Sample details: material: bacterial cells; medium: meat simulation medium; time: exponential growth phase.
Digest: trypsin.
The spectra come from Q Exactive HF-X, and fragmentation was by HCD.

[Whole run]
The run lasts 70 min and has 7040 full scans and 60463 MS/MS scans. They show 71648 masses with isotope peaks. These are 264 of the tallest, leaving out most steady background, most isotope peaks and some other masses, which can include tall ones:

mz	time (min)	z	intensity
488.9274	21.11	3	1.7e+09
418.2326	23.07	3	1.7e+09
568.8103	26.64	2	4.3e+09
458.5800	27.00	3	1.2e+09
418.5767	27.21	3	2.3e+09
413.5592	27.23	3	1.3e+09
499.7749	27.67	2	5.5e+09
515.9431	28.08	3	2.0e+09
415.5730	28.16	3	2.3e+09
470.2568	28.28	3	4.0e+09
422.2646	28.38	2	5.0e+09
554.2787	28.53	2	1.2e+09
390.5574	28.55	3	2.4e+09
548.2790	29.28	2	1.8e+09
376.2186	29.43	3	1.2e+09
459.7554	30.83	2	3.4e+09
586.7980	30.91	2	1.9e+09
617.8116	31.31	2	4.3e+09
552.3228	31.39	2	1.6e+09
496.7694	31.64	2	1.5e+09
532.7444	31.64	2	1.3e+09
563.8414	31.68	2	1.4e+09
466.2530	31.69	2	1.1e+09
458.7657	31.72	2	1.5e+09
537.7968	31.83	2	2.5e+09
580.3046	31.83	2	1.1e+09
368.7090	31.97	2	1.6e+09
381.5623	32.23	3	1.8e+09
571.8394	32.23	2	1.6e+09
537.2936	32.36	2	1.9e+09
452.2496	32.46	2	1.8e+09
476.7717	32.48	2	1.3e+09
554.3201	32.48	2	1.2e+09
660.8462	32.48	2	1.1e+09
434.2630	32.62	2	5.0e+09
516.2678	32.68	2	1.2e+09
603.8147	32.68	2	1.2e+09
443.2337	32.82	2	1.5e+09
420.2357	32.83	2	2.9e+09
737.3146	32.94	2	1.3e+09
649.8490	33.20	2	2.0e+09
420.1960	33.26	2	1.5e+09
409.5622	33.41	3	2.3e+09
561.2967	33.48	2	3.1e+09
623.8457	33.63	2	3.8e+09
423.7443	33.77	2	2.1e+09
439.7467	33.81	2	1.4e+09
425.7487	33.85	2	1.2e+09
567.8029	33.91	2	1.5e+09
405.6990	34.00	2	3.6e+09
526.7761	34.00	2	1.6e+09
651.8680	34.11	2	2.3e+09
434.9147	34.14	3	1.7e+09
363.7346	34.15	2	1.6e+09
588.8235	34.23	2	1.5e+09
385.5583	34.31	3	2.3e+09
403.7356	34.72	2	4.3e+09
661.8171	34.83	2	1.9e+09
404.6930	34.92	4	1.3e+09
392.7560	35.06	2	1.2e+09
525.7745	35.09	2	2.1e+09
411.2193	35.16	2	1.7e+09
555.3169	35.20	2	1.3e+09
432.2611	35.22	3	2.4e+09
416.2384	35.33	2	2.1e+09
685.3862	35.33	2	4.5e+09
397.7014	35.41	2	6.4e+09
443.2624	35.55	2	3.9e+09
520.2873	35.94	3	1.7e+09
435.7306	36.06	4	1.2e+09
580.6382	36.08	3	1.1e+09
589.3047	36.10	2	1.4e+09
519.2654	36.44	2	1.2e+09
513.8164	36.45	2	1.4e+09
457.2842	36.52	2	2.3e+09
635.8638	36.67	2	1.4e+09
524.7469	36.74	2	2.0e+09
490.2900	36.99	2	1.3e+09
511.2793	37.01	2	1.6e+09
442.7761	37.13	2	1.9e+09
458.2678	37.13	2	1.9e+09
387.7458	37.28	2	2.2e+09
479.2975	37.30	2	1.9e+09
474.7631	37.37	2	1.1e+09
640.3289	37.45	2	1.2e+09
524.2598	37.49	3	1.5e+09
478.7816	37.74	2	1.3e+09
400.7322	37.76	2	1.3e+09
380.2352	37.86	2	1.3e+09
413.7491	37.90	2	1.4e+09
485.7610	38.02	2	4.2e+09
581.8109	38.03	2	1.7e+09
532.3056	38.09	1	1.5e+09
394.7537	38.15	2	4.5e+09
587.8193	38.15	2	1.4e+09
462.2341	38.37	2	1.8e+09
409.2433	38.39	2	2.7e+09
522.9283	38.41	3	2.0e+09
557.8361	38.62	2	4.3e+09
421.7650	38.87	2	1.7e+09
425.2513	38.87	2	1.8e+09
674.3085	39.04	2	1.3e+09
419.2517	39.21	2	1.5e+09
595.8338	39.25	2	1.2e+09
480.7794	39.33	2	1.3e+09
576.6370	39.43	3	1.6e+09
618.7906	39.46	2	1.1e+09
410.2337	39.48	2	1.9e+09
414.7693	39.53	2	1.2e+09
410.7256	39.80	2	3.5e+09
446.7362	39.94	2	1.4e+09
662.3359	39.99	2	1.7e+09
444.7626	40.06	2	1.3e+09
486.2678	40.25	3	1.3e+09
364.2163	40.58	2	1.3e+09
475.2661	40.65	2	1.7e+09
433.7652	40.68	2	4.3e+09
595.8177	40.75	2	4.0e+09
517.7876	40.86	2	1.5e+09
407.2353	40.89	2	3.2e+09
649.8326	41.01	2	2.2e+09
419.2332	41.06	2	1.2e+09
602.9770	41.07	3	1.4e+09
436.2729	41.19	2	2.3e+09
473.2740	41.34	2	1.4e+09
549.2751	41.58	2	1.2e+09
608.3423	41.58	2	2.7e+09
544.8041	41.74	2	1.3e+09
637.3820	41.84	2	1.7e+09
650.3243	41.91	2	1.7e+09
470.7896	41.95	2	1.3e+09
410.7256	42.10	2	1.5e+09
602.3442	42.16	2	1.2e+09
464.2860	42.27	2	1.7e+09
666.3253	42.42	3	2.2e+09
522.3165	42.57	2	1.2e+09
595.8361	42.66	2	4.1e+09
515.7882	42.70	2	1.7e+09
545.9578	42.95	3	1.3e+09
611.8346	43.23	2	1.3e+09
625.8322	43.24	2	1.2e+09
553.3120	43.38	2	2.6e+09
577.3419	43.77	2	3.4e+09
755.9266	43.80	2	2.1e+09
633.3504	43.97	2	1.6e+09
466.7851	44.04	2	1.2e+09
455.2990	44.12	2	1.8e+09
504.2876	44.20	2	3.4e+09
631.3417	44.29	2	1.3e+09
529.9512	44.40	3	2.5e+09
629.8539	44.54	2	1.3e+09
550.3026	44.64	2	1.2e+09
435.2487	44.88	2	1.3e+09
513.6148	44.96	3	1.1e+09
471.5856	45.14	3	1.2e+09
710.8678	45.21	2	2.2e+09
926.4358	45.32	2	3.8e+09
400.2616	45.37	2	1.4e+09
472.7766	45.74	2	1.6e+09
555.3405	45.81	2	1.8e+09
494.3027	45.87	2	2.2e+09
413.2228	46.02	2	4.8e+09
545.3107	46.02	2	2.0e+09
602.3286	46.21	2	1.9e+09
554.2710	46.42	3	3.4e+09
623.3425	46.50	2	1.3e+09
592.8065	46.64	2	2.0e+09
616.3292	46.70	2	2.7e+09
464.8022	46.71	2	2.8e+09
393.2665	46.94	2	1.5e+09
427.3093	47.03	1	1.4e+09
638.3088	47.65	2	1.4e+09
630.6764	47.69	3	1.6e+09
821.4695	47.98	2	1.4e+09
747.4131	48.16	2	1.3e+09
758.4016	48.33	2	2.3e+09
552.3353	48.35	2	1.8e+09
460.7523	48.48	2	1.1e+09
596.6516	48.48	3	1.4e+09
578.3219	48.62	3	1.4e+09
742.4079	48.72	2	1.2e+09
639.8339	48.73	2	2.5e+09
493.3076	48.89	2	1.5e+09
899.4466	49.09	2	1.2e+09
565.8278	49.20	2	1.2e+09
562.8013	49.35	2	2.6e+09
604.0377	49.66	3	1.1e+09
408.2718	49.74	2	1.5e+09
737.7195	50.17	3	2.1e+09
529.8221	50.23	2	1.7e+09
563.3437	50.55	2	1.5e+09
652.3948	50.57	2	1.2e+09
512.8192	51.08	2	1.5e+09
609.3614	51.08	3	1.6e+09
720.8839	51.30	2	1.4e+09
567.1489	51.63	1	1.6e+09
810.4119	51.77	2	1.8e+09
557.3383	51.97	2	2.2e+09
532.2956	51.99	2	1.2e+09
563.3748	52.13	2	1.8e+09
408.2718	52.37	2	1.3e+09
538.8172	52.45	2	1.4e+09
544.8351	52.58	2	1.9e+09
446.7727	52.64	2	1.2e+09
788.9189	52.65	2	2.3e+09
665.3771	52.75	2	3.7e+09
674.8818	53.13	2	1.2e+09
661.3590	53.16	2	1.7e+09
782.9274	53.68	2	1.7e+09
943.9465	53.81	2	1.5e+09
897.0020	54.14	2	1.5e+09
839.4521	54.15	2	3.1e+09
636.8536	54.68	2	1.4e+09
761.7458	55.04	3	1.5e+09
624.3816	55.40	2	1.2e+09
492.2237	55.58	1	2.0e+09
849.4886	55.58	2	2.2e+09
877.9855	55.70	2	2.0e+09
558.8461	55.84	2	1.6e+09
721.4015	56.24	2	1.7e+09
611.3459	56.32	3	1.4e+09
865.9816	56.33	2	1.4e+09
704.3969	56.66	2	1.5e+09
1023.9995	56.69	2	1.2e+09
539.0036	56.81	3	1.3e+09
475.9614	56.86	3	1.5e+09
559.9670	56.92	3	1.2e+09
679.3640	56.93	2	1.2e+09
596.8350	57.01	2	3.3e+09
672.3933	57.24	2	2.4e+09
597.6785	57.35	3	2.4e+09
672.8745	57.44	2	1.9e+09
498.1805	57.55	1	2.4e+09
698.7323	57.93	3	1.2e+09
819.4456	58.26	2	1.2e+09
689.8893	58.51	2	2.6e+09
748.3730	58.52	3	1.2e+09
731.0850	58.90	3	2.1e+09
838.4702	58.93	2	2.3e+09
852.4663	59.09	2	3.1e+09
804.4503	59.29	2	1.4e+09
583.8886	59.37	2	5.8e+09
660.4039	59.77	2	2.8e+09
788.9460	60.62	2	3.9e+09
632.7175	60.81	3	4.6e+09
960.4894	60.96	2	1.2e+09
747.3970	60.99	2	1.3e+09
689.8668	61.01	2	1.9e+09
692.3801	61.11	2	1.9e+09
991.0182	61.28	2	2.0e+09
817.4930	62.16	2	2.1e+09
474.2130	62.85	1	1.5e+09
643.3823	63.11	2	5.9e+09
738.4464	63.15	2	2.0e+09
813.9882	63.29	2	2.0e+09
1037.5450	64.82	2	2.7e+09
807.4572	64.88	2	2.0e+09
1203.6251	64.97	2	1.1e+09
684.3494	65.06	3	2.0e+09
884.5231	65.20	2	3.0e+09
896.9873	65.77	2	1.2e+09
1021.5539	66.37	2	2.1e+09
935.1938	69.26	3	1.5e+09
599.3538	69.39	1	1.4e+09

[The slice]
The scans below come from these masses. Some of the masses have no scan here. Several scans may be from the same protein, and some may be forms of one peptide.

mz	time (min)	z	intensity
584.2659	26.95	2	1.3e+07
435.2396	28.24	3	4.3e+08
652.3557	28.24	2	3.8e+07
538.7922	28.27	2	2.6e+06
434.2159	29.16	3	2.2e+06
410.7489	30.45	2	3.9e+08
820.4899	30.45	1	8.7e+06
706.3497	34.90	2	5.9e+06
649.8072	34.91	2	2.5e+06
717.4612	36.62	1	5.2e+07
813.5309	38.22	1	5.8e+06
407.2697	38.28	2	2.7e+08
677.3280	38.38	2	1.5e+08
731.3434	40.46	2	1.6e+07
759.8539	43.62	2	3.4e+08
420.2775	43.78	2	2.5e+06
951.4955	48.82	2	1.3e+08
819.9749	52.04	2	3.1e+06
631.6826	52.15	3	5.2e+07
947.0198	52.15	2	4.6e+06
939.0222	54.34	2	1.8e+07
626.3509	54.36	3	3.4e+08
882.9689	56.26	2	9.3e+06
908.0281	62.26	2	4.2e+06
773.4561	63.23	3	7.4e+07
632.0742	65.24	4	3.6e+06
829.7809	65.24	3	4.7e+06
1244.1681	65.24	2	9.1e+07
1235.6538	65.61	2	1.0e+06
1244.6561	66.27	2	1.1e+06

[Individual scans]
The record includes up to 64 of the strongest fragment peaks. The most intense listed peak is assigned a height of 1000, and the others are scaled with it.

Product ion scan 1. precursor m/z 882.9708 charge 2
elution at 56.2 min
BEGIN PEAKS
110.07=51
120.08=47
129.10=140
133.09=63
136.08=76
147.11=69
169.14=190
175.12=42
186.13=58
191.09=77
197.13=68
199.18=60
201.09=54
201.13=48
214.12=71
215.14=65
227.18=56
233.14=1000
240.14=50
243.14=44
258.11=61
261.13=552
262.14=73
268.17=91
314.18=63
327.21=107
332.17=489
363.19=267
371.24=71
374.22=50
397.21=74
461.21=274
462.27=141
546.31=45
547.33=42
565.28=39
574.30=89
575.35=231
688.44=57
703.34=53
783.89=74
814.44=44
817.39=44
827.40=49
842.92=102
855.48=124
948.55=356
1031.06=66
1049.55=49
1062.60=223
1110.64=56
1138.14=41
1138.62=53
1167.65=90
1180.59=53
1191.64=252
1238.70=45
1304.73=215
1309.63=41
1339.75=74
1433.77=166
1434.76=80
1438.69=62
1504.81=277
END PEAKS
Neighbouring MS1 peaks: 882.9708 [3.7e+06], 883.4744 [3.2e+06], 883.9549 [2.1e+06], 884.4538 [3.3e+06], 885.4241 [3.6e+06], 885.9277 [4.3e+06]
Fragment assignments: 129.10 is y1-H2O, 136.08 is immonium Y, 147.11 is y1, 197.13 is b2-CH4SO, 199.18 is internal IL-CO, 201.09 is internal AE, 201.13 is internal VT, 215.14 is internal EL-CO, 227.18 is internal IL, 233.14 is a2, 243.14 is internal EL, 261.13 is b2, 262.14 is y2, 268.17 is b3-CH4SO, 332.17 is b3, 363.19 is y3, 397.21 is b4-CH4SO, 461.21 is b4, 462.27 is y4, 574.30 is b5, 575.35 is y5, 688.44 is y6, 703.34 is b6, 817.39 is b7, 948.55 is y8, 1062.60 is y9, 1191.64 is y10, 1304.73 is y11, 1433.77 is y12, 1504.81 is y13
Candidate: M[+15.9949]IAELENPYILVTDK (prob. 99%)
Looks chimeric with: NVLVTAGPTIEAIDPVR, 2+, precursor 883.01. Ions: 175.12 is y1, 214.12 is b2, 327.21 is b3, 371.24 is y3, 1110.64 is y10, 1167.65 is y11, 1238.70 is y12, 1339.75 is y13

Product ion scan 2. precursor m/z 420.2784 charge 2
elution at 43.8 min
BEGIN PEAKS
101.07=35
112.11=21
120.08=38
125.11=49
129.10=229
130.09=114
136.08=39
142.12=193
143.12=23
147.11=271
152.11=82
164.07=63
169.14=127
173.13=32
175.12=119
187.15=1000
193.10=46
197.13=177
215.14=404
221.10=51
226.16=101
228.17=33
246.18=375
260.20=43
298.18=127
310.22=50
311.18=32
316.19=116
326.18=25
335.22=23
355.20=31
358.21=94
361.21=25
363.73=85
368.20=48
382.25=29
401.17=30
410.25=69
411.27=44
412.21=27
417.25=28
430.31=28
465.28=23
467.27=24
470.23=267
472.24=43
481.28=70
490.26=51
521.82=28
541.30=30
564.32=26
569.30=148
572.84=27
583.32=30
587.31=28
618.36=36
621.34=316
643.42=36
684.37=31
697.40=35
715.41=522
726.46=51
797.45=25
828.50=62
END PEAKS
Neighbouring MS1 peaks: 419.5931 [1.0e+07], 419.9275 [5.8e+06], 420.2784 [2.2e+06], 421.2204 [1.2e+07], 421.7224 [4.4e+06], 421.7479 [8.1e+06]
Fragment assignments: -
Candidate: not identified

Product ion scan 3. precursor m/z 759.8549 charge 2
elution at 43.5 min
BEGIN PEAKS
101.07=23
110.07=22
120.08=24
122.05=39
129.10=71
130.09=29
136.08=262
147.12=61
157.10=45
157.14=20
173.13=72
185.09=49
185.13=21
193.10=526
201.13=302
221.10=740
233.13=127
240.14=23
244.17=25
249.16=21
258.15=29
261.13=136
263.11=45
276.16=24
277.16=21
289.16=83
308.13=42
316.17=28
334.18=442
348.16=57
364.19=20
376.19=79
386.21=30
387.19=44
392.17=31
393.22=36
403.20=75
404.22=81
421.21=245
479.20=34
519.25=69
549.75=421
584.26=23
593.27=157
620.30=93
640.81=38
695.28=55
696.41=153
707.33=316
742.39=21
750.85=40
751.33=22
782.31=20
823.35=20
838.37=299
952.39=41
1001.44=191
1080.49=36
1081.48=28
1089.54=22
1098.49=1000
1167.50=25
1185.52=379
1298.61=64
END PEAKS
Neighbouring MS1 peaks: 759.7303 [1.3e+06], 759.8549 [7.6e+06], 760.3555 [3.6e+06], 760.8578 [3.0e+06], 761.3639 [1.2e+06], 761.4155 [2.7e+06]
Fragment assignments: 101.07 is immonium Q, 129.10 is y1-H2O, 130.09 is y1-NH3, 136.08 is immonium Y, 147.12 is y1, 157.10 is internal SP-CO, 173.13 is internal LS-CO, 185.09 is internal SP, 193.10 is a2, 201.13 is internal LS, 221.10 is b2, 233.13 is internal PY-CO, 249.16 is internal YL-CO, 258.15 is y2-H2O, 261.13 is internal PY, 276.16 is y2, 277.16 is internal YL, 316.17 is b3-H2O, 334.18 is b3, 348.16 is internal SPY, 364.19 is internal YLS, 386.21 is y3-H2O, 387.19 is y3-NH3, 392.17 is internal PYM, 393.22 is a4, 403.20 is b4-H2O, 404.22 is y3, 421.21 is b4, 479.20 is internal SPYM, 519.25 is y4, 549.75 is y9 2+, 584.26 is y10-H2O 2+, 593.27 is y10 2+, 620.30 is y5, 640.81 is y11-H2O 2+, 695.28 is internal PYMSTD, 707.33 is y6, 750.85 is precursor-H2O 2+, 751.33 is precursor-NH3 2+, 838.37 is y7, 1001.44 is y8, 1080.49 is y9-H2O, 1098.49 is y9, 1185.52 is y10, 1298.61 is y11
Candidate: GYLSPYMSTDQEK (prob. 99%)

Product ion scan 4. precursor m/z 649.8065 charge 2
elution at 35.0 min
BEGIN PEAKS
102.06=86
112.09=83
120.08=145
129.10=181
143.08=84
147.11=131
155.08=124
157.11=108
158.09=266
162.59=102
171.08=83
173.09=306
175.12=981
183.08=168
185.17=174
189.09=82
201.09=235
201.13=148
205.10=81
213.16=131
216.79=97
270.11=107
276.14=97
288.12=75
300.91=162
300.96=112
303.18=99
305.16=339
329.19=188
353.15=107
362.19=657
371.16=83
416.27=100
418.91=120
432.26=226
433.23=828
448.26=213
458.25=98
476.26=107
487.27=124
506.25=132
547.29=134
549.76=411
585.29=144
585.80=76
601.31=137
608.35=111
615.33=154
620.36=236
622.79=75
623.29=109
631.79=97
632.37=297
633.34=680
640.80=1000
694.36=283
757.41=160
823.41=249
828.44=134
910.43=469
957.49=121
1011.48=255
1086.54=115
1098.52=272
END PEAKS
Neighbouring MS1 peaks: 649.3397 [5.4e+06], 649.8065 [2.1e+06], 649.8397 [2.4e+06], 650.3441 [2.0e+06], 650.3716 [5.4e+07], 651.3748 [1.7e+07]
Fragment assignments: 102.06 is a1, 112.09 is immonium R-NH3, 120.08 is immonium F, 129.10 is y1-H2O, 147.11 is y1, 173.09 is a2, 183.08 is b2-H2O, 201.09 is b2, 270.11 is b3-H2O, 288.12 is b3, 371.16 is b4-H2O, 432.26 is y3, 506.25 is y8 2+, 547.29 is y4, 549.76 is y9 2+, 585.29 is y10 2+, 640.80 is precursor-H2O 2+, 694.36 is y5, 823.41 is y6, 910.43 is y7, 1011.48 is y8, 1098.52 is y9
Candidate: EASTSEFDREK (prob. 99%)

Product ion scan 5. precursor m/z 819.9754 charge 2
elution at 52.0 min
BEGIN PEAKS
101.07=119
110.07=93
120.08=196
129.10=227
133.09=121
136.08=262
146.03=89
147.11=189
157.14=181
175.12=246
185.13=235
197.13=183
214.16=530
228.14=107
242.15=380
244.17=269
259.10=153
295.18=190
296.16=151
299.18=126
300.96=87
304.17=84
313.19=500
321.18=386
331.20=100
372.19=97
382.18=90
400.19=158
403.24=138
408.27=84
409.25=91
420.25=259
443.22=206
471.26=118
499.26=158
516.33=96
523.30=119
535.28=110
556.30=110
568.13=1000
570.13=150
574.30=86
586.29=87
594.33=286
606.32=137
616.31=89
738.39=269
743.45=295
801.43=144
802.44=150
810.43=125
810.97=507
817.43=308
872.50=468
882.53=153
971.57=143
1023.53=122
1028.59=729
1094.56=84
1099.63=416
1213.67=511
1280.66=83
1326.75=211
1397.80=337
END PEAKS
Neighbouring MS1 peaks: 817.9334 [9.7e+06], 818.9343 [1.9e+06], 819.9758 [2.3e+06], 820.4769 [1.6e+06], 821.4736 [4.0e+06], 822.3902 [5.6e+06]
Fragment assignments: 101.07 is a1, 157.14 is internal IA-CO, 175.12 is y1, 185.13 is internal IA, 214.16 is a2, 228.14 is internal LN, 242.15 is b2, 295.18 is b3-H2O, 296.16 is b3-NH3, 299.18 is internal ALN, 304.17 is y2, 313.19 is b3, 403.24 is y3, 408.27 is b4-H2O, 409.25 is b4-NH3, 523.30 is b5-NH3, 594.33 is b6-NH3, 743.45 is y7, 810.97 is precursor-H2O 2+, 872.50 is y8, 971.57 is y9, 1028.59 is y10, 1099.63 is y11, 1213.67 is y12, 1326.75 is y13, 1397.80 is y14
Candidate: QIALNAGVEGAVIVER (prob. 99%)

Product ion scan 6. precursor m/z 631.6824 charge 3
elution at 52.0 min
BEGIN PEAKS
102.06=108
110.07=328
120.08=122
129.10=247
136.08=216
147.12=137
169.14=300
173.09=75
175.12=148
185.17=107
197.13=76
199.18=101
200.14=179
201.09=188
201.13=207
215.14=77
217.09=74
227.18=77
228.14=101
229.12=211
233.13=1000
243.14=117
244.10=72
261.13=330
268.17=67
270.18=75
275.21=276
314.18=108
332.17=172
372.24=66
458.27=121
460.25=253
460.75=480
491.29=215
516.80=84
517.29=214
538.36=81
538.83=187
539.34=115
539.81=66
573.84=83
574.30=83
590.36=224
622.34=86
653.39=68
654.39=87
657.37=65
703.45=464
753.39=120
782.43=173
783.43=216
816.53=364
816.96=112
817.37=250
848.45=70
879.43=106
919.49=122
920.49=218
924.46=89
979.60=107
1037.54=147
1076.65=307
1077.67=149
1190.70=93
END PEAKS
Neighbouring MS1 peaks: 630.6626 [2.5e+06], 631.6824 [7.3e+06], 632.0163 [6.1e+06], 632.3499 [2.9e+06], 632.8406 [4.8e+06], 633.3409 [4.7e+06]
Against scan 1, the neutral mass is about 128.10 Da heavier. The peaks in common include that scan's b2, b3, b5 and y1. Moved by the same mass: scan 1's y3 to 491.29 (y4 here), y4 to 590.36 (y5 here), y5 to 703.45 (y6 here), y6 to 816.53 (y7 here), y8 to 1076.65 (y9 here).
Fragment assignments: 102.06 is immonium E, 129.10 is y1-H2O, 136.08 is immonium Y, 147.12 is y1, 197.13 is b2-CH4SO, 233.13 is a2, 261.13 is b2, 268.17 is b3-CH4SO, 275.21 is y2, 314.18 is internal IAE, 332.17 is b3, 491.29 is y4, 538.83 is y9 2+, 574.30 is b5, 590.36 is y5, 703.45 is y6, 753.39 is b7-CH4SO, 816.53 is y7, 816.96 is y14 2+, 979.60 is y8, 1076.65 is y9, 1190.70 is y10
Candidate: M[+15.9949]IAELENPYILVTDKK (prob. 99%)

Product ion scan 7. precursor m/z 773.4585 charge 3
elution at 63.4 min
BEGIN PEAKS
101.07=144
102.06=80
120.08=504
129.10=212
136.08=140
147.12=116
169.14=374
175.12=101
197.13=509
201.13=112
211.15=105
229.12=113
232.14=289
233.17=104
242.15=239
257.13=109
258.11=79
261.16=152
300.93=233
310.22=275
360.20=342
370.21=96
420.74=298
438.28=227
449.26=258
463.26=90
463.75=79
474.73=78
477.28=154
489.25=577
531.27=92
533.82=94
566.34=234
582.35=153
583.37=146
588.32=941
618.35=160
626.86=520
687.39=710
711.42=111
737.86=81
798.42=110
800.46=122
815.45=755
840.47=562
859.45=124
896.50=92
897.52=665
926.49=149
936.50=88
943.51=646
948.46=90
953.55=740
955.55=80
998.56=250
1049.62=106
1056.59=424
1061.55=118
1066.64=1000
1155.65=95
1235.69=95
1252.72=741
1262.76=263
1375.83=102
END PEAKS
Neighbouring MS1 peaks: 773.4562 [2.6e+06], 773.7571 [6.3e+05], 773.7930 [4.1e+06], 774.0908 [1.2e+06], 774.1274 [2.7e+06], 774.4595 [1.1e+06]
Fragment assignments: 101.07 is immonium Q, 102.06 is immonium E, 169.14 is internal PV-CO, 175.12 is y1, 197.13 is internal PV, 201.13 is internal VE-CO, 211.15 is internal LP, 229.12 is internal VE, 232.14 is y2, 242.15 is internal IQ, 257.13 is internal QQ, 258.11 is internal QE, 310.22 is internal LPV, 360.20 is y3, 370.21 is internal LQQ, 420.74 is b7 2+, 438.28 is internal PVLQ, 477.28 is b8 2+, 489.25 is y4, 533.82 is b9 2+, 566.34 is b5-NH3, 582.35 is b10 2+, 583.37 is b5, 588.32 is y5, 618.35 is y11-NH3 2+, 626.86 is y11 2+, 687.39 is y6, 711.42 is b6, 798.42 is y7-NH3, 815.45 is y7, 840.47 is b7, 926.49 is y8-NH3, 943.51 is y8, 953.55 is b8, 1049.62 is b9-NH3, 1056.59 is y9, 1066.64 is b9, 1235.69 is y11-NH3, 1252.72 is y11, 1262.76 is b11
Candidate: KINNIQEILPVLQQVVEQGR (prob. 99%)

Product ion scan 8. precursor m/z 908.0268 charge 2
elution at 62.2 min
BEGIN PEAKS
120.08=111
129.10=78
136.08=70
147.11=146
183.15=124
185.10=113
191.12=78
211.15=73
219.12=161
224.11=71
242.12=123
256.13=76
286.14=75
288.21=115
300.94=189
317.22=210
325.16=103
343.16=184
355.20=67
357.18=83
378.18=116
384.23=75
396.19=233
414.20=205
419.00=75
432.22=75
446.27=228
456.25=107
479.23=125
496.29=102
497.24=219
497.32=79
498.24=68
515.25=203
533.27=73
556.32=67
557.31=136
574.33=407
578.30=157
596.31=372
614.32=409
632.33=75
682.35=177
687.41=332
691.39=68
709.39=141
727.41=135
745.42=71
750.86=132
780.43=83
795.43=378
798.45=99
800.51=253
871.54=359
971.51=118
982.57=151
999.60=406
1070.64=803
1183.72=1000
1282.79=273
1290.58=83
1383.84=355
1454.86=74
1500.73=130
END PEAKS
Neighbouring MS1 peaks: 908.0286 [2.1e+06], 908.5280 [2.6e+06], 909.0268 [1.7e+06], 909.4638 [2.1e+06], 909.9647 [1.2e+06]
Fragment assignments: 129.10 is y1-H2O, 147.11 is y1, 242.12 is b3-H2O, 317.22 is y3, 343.16 is b4-H2O, 384.23 is internal LAQA, 414.20 is b5-H2O, 432.22 is b5, 446.27 is y4, 515.25 is b6-H2O, 533.27 is b6, 556.32 is y5-H2O, 557.31 is y5-NH3, 574.33 is y5, 614.32 is b7-H2O, 632.33 is b7, 687.41 is y6, 727.41 is b8-H2O, 745.42 is b8, 798.45 is b9-H2O, 871.54 is y8, 982.57 is y9-NH3, 999.60 is y9, 1070.64 is y10, 1183.72 is y11, 1282.79 is y12, 1383.84 is y13
Candidate: GTTTATVLAQALIQEGLK (prob. 99%)

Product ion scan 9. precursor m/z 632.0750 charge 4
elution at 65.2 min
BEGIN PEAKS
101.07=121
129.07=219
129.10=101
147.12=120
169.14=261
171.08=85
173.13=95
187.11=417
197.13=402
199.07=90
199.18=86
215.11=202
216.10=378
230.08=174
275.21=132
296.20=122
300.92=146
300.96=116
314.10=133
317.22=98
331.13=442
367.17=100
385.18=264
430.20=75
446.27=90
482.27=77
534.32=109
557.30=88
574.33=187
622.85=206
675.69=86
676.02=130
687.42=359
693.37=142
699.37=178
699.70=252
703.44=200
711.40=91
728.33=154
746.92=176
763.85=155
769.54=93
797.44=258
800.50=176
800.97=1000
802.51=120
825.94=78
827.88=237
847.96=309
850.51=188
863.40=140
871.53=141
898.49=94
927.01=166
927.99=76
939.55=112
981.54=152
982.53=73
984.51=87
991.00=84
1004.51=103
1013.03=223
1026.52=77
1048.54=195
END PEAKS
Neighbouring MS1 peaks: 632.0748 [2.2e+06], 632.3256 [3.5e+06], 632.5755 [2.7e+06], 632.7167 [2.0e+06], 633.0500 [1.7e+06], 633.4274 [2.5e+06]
Fragment assignments: -
Candidate: unassigned

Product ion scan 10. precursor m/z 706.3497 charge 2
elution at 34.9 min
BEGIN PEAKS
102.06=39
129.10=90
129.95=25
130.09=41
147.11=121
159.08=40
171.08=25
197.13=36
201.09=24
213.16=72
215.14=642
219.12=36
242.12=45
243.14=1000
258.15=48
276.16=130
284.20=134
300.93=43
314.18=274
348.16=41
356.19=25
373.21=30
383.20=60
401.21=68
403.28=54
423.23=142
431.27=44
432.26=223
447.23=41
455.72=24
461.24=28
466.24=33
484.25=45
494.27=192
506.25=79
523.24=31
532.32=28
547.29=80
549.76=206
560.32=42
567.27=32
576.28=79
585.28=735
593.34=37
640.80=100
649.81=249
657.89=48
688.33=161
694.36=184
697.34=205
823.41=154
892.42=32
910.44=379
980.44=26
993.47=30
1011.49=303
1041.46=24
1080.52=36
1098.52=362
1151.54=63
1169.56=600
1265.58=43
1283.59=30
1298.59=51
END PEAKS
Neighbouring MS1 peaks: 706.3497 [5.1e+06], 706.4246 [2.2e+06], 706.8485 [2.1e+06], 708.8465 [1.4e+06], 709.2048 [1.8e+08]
Relative to scan 4, this peptide measures about 113.09 Da heavier. The two peak together, so the shorter may have broken off the longer in the ion source. The peaks in common include scan 4's y5, y6, y7, y8, y8 2+, y9, y9 2+ and y10 2+. Shifted by that mass: that scan's b2 to 314.18 (b3 here), b3 to 401.21 (b4 here).
Fragment assignments: 102.06 is immonium E, 129.10 is y1-H2O, 130.09 is y1-NH3, 147.11 is y1, 159.08 is internal AS, 201.09 is internal EA, 215.14 is a2, 243.14 is b2, 258.15 is y2-H2O, 276.16 is y2, 314.18 is b3, 373.21 is a4, 383.20 is b4-H2O, 401.21 is b4, 432.26 is y3, 455.72 is y7 2+, 484.25 is b5-H2O, 506.25 is y8 2+, 547.29 is y4, 549.76 is y9 2+, 576.28 is y10-H2O 2+, 585.28 is y10 2+, 640.80 is y11-H2O 2+, 649.81 is y11 2+, 694.36 is y5, 697.34 is precursor-H2O 2+, 823.41 is y6, 892.42 is y7-H2O, 910.44 is y7, 980.44 is b9, 993.47 is y8-H2O, 1011.49 is y8, 1080.52 is y9-H2O, 1098.52 is y9, 1151.54 is y10-H2O, 1169.56 is y10, 1265.58 is b11
Candidate: LEASTSEFDREK (prob. 99%)

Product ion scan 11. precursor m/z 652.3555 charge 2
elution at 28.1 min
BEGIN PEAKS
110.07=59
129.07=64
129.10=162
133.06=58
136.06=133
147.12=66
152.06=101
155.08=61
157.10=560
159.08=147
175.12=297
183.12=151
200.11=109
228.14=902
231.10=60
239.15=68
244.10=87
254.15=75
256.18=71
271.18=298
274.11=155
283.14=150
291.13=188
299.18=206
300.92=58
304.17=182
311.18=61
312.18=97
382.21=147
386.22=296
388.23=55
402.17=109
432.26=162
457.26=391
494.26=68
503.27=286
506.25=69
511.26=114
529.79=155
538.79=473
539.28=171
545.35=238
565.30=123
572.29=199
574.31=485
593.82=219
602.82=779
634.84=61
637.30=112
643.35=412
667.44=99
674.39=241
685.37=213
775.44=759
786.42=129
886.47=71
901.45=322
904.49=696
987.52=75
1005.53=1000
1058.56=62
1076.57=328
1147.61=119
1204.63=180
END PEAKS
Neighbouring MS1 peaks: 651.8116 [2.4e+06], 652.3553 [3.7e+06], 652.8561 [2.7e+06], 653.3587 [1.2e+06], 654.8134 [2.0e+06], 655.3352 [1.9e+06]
Fragment assignments: 129.07 is internal GA, 129.10 is a2, 157.10 is b2, 175.12 is y1, 200.11 is internal GAA, 228.14 is b3, 231.10 is internal TE, 271.18 is a4, 299.18 is b4, 304.17 is y2, 382.21 is b5-H2O, 388.23 is y6 2+, 432.26 is y3, 494.26 is y8-H2O 2+, 503.27 is y8 2+, 511.26 is b6-H2O, 529.79 is y9-H2O 2+, 538.79 is y9 2+, 545.35 is y4, 565.30 is y10-H2O 2+, 574.31 is y10 2+, 593.82 is y11-H2O 2+, 602.82 is y11 2+, 643.35 is precursor-H2O 2+, 674.39 is y5, 775.44 is y6, 904.49 is y7, 987.52 is y8-H2O, 1005.53 is y8, 1058.56 is y9-H2O, 1076.57 is y9, 1147.61 is y10, 1204.63 is y11
Candidate: VGAATETELKER (prob. 99%)

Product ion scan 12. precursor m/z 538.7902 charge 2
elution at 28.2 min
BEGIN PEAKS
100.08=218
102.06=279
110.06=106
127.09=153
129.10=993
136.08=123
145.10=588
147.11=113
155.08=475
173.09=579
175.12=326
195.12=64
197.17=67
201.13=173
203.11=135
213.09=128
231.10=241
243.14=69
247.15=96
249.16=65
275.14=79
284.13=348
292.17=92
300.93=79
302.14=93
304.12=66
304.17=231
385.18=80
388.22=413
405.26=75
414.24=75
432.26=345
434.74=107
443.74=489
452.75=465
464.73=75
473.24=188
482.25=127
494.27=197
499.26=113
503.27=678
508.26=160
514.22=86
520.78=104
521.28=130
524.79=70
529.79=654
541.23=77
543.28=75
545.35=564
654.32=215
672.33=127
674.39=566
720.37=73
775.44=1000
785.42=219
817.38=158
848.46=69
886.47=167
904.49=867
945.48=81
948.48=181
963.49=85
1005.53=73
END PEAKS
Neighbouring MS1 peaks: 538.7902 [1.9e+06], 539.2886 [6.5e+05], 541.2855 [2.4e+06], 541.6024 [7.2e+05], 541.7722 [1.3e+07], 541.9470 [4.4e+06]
Against scan 11, the neutral mass is about 227.13 Da lighter. The two peak together, so the shorter may have broken off the longer in the ion source. Shared peaks include scan 11's y3, y4, y5, y6, y6 2+, y7, y8 and y8 2+.
Fragment assignments: 102.06 is immonium E, 145.10 is a2, 155.08 is b2-H2O, 173.09 is b2, 175.12 is y1, 203.11 is internal TE-CO, 213.09 is internal TE-H2O, 231.10 is internal TE, 243.14 is internal EL, 284.13 is b3-H2O, 302.14 is b3, 304.17 is y2, 385.18 is b4-H2O, 388.22 is y6 2+, 432.26 is y3, 443.74 is y7-H2O 2+, 452.75 is y7 2+, 494.27 is y8-H2O 2+, 503.27 is y8 2+, 514.22 is b5-H2O, 529.79 is precursor-H2O 2+, 545.35 is y4, 674.39 is y5, 775.44 is y6, 886.47 is y7-H2O, 904.49 is y7, 1005.53 is y8
Candidate: ATETELKER (prob. 99%)

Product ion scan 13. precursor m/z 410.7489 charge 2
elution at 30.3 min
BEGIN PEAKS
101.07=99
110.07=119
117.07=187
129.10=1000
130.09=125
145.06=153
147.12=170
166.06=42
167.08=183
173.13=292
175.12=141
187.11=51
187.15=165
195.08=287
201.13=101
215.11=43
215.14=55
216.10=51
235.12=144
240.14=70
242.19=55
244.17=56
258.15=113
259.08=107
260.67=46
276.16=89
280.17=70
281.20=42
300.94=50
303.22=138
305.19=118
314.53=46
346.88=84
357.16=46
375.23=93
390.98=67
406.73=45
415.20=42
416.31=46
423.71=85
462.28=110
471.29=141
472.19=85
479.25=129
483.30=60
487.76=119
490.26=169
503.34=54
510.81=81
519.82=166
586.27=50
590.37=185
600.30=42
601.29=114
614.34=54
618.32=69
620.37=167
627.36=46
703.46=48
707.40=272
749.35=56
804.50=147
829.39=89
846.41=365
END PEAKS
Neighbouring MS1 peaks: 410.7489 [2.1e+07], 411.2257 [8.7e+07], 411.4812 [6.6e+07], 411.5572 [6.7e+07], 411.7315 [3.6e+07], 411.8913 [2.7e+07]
Fragment assignments: 129.10 is y1-H2O, 130.09 is y1-NH3, 147.12 is y1, 173.13 is a2, 187.11 is y2-NH3, 201.13 is b2, 305.19 is y3, 620.37 is y6, 707.40 is y7
Candidate: ISTTITGK (prob. 95%)
Looks chimeric with: QM[+15.9949]ITNPHTISSIKR, 4+, precursor 411.23. Ions: 175.12 is y1, 303.22 is y2, 416.31 is y3, 503.34 is y4, 590.37 is y5, 703.46 is y6, 804.50 is y7

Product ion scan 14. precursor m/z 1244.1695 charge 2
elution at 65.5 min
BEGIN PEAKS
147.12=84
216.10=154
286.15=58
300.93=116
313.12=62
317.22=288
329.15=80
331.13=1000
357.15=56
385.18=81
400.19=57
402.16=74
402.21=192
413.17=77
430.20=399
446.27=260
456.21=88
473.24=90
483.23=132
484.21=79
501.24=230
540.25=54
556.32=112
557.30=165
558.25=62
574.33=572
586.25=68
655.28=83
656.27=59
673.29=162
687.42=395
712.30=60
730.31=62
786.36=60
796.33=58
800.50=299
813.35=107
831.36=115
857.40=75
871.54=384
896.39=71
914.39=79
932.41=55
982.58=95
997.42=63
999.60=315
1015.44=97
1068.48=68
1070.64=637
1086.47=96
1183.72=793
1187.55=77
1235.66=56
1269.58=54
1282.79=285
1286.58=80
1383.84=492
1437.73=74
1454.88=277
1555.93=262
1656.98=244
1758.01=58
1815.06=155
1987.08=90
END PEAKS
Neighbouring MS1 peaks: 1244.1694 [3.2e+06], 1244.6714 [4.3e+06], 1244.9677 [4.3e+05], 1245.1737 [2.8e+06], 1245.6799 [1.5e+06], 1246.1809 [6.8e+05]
Against scan 8, this peptide measures about 672.29 Da heavier. The peaks in common include that scan's y5, y6, y8, y9, y10, y11, y12 and y13.
Fragment assignments: 147.12 is y1, 216.10 is b2, 286.15 is internal DVA, 313.12 is b3-H2O, 317.22 is y3, 329.15 is internal NDV, 331.13 is b3, 400.19 is internal NDVA, 413.17 is b4-NH3, 430.20 is b4, 446.27 is y4, 473.24 is a5, 483.23 is b5-H2O, 484.21 is b5-NH3, 501.24 is b5, 540.25 is b6-H2O, 556.32 is y5-H2O, 557.30 is y5-NH3, 574.33 is y5, 655.28 is b7-H2O, 656.27 is b7-NH3, 673.29 is b7, 687.42 is y6, 712.30 is b8-H2O, 730.31 is b8, 800.50 is y7, 813.35 is b9-H2O, 831.36 is b9, 871.54 is y8, 914.39 is b10-H2O, 932.41 is b10, 982.58 is y9-NH3, 999.60 is y9, 1015.44 is b11-H2O, 1070.64 is y10, 1183.72 is y11, 1235.66 is precursor-NH3 2+, 1282.79 is y12, 1383.84 is y13, 1454.88 is y14, 1555.93 is y15, 1656.98 is y16, 1815.06 is y18, 1987.08 is y20
Candidate: TNDVAGDGTTTATVLAQALIQEGLK (prob. 99%)

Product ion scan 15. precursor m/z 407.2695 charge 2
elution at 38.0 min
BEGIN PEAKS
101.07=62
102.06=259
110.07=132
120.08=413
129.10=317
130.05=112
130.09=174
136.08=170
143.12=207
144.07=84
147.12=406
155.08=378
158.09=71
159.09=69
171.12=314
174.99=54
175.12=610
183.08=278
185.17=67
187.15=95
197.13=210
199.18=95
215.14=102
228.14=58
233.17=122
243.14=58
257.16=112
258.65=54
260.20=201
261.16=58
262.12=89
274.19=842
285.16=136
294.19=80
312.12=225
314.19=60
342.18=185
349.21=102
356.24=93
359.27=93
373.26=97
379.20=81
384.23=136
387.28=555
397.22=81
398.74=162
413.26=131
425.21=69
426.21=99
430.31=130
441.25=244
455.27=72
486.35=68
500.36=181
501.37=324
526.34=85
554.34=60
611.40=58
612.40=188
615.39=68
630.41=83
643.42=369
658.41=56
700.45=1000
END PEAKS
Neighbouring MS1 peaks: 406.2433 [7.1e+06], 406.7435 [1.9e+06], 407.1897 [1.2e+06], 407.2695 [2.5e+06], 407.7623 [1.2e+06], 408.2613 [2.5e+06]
Fragment assignments: 129.10 is y1-H2O, 130.09 is y1-NH3, 143.12 is a2, 147.12 is y1, 171.12 is b2, 228.14 is b3, 257.16 is a4, 260.20 is y2, 285.16 is b4, 356.24 is a5, 359.27 is y3, 384.23 is b5, 430.31 is y4, 455.27 is b6, 526.34 is a7, 554.34 is b7, 643.42 is y7, 700.45 is y8
Candidate: LGGGVAVIK (prob. 99%)

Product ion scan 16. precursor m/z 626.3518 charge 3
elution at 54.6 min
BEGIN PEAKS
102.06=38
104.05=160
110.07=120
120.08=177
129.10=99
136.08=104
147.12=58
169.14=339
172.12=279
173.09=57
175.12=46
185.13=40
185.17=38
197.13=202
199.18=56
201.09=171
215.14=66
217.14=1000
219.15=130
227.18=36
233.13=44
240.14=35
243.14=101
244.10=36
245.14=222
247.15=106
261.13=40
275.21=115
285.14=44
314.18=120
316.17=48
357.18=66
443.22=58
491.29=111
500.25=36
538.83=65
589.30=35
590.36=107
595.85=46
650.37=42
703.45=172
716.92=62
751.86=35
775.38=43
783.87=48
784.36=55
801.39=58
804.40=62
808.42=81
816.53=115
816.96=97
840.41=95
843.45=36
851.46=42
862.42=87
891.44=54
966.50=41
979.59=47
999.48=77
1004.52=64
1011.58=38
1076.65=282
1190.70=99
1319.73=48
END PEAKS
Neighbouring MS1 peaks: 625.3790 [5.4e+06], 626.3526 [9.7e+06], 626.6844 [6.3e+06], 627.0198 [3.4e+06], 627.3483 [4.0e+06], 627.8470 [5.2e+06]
Relative to scan 6, this peptide measures about 15.99 Da lighter. Shared peaks include scan 6's y5, y6, y7, y8, y9, y9 2+, y10 and y14 2+. Moved by the same mass: that scan's b2 to 245.14, b3 to 316.17.
Fragment assignments: 102.06 is immonium E, 104.05 is immonium M, 129.10 is y1-H2O, 136.08 is immonium Y, 147.12 is y1, 173.09 is internal AE-CO, 185.13 is internal IA, 199.18 is internal IL-CO, 201.09 is internal AE, 215.14 is internal EL-CO, 217.14 is a2, 227.18 is internal IL, 233.13 is internal PY-CO, 243.14 is internal EL, 244.10 is internal EN, 245.14 is b2, 261.13 is internal PY, 275.21 is y2, 314.18 is internal IAE, 316.17 is b3, 357.18 is internal LEN, 443.22 is internal AELE, 491.29 is y4, 538.83 is y9 2+, 590.36 is y5, 595.85 is y10 2+, 703.45 is y6, 716.92 is y12 2+, 784.36 is b7-NH3, 801.39 is b7, 816.53 is y7, 816.96 is y14 2+, 979.59 is y8, 1076.65 is y9, 1190.70 is y10, 1319.73 is y11
Candidate: MIAELENPYILVTDKK (prob. 99%)

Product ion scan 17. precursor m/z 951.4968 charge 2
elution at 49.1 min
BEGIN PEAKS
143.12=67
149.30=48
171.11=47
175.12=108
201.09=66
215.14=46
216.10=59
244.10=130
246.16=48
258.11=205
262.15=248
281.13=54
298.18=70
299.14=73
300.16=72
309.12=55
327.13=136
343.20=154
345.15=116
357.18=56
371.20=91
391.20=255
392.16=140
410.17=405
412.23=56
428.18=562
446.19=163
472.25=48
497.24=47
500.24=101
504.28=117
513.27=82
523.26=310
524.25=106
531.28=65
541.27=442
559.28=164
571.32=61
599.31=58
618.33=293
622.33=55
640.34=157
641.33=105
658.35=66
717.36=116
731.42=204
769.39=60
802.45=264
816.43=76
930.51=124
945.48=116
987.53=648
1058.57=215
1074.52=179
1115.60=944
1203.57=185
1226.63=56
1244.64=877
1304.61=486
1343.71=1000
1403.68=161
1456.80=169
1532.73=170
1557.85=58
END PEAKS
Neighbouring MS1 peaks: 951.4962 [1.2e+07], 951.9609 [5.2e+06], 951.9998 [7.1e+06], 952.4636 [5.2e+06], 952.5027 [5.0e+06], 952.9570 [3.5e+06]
Fragment assignments: 175.12 is y1, 215.14 is internal TI, 216.10 is a2, 244.10 is b2, 262.15 is y2, 327.13 is b3-H2O, 345.15 is b3, 357.18 is internal NIE, 391.20 is y3, 428.18 is b4-H2O, 446.19 is b4, 504.28 is y4, 531.28 is a5, 541.27 is b5-H2O, 559.28 is b5, 618.33 is y5, 640.34 is b6-H2O, 658.35 is b6, 731.42 is y6, 769.39 is b7-H2O, 802.45 is y7, 930.51 is y8, 987.53 is y9, 1058.57 is y10, 1115.60 is y11, 1226.63 is y12-H2O, 1244.64 is y12, 1343.71 is y13, 1456.80 is y14, 1557.85 is y15
Candidate: ENTTIVEGAGQALNIESR (prob. 99%)
Looks chimeric with: AEGIEVTEEEVNEEVAR, 2+, precursor 951.96. Ions: 201.09 is b2, 246.16 is y2, 258.11 is b3, 371.20 is b4, 500.24 is b5, 599.31 is b6, 717.36 is y6, 816.43 is y7, 945.48 is y8, 1074.52 is y9, 1203.57 is y10, 1304.61 is y11, 1403.68 is y12, 1532.73 is y13

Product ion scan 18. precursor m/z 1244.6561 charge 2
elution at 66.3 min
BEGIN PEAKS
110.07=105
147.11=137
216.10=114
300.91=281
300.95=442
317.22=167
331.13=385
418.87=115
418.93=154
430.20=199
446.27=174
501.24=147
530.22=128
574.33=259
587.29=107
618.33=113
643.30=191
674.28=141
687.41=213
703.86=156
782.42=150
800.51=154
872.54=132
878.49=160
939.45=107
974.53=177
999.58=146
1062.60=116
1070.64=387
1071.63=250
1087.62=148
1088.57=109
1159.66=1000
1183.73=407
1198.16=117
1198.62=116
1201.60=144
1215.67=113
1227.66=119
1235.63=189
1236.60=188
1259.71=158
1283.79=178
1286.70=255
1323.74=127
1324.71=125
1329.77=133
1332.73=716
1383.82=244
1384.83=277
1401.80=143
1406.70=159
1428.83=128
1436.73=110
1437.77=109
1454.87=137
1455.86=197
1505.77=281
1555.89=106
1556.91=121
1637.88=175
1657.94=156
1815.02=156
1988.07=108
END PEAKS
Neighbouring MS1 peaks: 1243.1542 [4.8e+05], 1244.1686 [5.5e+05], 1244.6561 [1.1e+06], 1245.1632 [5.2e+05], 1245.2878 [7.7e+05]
Fragment assignments: -
Candidate: no reliable match

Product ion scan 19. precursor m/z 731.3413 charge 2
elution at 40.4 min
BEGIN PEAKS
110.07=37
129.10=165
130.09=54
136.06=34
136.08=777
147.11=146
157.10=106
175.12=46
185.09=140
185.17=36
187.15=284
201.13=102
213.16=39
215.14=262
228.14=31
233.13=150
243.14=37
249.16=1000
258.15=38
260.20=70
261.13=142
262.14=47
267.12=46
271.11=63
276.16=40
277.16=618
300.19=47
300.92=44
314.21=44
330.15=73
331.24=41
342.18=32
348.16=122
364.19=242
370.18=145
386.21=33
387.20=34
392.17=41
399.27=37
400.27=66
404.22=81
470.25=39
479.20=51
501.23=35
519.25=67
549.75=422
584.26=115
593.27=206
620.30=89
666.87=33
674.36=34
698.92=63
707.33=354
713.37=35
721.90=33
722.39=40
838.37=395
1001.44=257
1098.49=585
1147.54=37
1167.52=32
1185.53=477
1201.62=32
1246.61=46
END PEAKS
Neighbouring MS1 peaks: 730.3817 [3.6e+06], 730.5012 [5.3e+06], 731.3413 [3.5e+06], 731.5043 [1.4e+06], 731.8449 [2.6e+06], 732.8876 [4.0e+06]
Relative to scan 3, this peptide measures about 57.03 Da lighter. The peaks in common include scan 3's y5, y6, y7, y8, y9, y9 2+, y10 and y10 2+. Moved by the same mass: scan 3's b3 to 277.16 (b2 here), b4 to 364.19 (b3 here).
Fragment assignments: 129.10 is y1-H2O, 130.09 is y1-NH3, 136.08 is immonium Y, 147.11 is y1, 157.10 is internal SP-CO, 185.09 is internal SP, 201.13 is internal LS, 233.13 is internal PY-CO, 249.16 is a2, 258.15 is y2-H2O, 261.13 is internal PY, 276.16 is y2, 277.16 is b2, 330.15 is internal SPY-H2O, 348.16 is internal SPY, 364.19 is b3, 386.21 is y3-H2O, 387.20 is y3-NH3, 392.17 is internal PYM, 404.22 is y3, 479.20 is internal SPYM, 501.23 is y8 2+, 519.25 is y4, 549.75 is y9 2+, 584.26 is y10-H2O 2+, 593.27 is y10 2+, 620.30 is y5, 707.33 is y6, 838.37 is y7, 1001.44 is y8, 1098.49 is y9, 1167.52 is y10-H2O, 1185.53 is y10
Candidate: YLSPYMSTDQEK (prob. 99%)

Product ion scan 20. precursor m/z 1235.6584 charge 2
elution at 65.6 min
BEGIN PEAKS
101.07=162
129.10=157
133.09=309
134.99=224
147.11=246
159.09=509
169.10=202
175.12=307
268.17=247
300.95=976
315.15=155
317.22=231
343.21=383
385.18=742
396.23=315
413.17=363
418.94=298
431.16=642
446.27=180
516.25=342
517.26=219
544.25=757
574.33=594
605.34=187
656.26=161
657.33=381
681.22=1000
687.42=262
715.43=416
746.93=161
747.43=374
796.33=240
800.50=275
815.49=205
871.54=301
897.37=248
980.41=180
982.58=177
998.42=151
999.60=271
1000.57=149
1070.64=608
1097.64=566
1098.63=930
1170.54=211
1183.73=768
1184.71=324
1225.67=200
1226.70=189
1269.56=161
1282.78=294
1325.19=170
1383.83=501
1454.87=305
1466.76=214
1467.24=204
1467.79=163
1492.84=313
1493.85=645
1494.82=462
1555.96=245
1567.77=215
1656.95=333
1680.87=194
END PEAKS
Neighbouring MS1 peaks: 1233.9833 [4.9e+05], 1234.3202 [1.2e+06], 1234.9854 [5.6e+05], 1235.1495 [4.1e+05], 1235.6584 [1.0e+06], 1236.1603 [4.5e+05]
Relative to scan 14, the neutral mass is about 17.02 Da lighter. The peaks in common include scan 14's y7, y8, y9, y10, y11, y12, y13 and y14. Moved by the same mass: that scan's b4 to 413.17, b7 to 656.26.
Fragment assignments: 101.07 is immonium Q, 129.10 is y1-H2O, 147.11 is y1, 317.22 is y3, 385.18 is a4, 413.17 is b4, 446.27 is y4, 574.33 is y5, 656.26 is b7, 687.42 is y6, 796.33 is b9-H2O, 800.50 is y7, 871.54 is y8, 897.37 is b10-H2O, 982.58 is y9-NH3, 998.42 is b11-H2O, 999.60 is y9, 1070.64 is y10, 1183.73 is y11, 1282.78 is y12, 1383.83 is y13, 1454.87 is y14
Candidate: TN[-17.0265]DVAGDGTTTATVLAQALIQEGLK (prob. 70%)

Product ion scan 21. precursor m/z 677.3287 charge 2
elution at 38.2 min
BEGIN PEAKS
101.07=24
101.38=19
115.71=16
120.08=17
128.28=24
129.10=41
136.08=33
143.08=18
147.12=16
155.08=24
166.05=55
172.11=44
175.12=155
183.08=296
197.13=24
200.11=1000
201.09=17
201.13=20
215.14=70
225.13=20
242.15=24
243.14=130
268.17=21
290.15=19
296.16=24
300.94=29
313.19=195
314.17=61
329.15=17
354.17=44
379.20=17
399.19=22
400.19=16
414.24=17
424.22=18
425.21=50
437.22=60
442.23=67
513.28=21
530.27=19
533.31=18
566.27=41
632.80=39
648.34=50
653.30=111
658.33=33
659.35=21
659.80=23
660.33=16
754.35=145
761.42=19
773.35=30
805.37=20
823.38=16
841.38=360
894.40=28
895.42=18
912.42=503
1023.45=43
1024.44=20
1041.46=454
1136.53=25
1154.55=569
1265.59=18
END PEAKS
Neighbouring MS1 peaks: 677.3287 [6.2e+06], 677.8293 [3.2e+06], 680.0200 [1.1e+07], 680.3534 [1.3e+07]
Fragment assignments: 101.07 is immonium Q, 120.08 is immonium F, 172.11 is a2, 175.12 is y1, 183.08 is b2-NH3, 200.11 is b2, 201.09 is internal EA, 215.14 is internal LE-CO, 225.13 is internal LE-H2O, 242.15 is internal QL, 243.14 is internal LE, 290.15 is y2, 296.16 is b3-NH3, 313.19 is b3, 414.24 is a4, 424.22 is b4-H2O, 425.21 is b4-NH3, 437.22 is y3, 442.23 is b4, 566.27 is y4, 632.80 is y11-H2O 2+, 653.30 is y5, 754.35 is y6, 823.38 is y7-H2O, 841.38 is y7, 912.42 is y8, 1023.45 is y9-H2O, 1024.44 is y9-NH3, 1041.46 is y9, 1136.53 is y10-H2O, 1154.55 is y10, 1265.59 is y11-NH3
Candidate: AQLEASTSEFDR (prob. 99%)

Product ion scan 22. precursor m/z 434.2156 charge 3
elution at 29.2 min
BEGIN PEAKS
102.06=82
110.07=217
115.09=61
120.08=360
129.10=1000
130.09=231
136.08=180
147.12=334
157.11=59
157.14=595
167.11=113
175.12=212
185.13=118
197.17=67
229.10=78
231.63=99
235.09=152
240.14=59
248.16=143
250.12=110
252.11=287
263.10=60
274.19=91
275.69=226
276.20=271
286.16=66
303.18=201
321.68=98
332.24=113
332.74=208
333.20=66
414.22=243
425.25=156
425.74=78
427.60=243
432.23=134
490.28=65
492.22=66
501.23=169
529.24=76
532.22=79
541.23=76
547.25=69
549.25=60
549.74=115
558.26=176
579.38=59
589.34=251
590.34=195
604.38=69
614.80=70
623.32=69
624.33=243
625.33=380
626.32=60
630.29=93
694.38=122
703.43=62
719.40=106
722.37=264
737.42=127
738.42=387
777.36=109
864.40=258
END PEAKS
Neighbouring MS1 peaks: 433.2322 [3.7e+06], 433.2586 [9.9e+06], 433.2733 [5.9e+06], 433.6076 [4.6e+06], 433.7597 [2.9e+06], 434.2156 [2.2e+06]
Fragment assignments: -
Candidate: no reliable match

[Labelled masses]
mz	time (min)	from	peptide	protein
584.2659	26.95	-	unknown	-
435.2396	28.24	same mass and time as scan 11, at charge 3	VGAATETELKER	groL
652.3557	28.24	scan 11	VGAATETELKER	groL
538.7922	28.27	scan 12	ATETELKER	groL
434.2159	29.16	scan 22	unknown	-
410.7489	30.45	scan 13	ISTTITGK	groL
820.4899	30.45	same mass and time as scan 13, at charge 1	ISTTITGK	groL
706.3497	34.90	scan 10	LEASTSEFDREK	groL
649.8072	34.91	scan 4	EASTSEFDREK	groL
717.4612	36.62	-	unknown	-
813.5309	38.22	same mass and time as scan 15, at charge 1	LGGGVAVIK	groL
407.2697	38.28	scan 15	LGGGVAVIK	groL
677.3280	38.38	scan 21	AQLEASTSEFDR	groL
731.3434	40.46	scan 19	YLSPYMSTDQEK	groL
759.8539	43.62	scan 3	GYLSPYMSTDQEK	groL
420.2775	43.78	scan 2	unknown	-
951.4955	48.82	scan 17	ENTTIVEGAGQALNIESR	groL
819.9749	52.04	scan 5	QIALNAGVEGAVIVER	groL
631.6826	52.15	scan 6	M[+15.9949]IAELENPYILVTDKK	groL
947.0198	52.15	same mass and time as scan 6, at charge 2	M[+15.9949]IAELENPYILVTDKK	groL
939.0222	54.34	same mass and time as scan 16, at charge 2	MIAELENPYILVTDKK	groL
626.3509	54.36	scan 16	MIAELENPYILVTDKK	groL
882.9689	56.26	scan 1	M[+15.9949]IAELENPYILVTDK	groL
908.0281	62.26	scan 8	GTTTATVLAQALIQEGLK	groL
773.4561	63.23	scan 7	KINNIQEILPVLQQVVEQGR	groL
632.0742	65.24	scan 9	unknown	-
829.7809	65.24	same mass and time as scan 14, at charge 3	TNDVAGDGTTTATVLAQALIQEGLK	groL
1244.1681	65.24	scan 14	TNDVAGDGTTTATVLAQALIQEGLK	groL
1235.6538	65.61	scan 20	TN[-17.0265]DVAGDGTTTATVLAQALIQEGLK (uncertain)	groL, if the peptide is right
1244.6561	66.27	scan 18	unknown	-

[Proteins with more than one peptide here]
- Scans 1, 3, 4, 5, 6, 7, 8, 10, 11, 12, 13, 14, 15, 16, 17, 19 and 21: 16 peptides of Chaperonin GroEL (groL, A0A1D2LTB7). These scans cover residues 80-104, 133-140, 196-243, 326-343, 349-362, 370-390 and 450-465 of its 542 residues. Scan 20 may belong here too.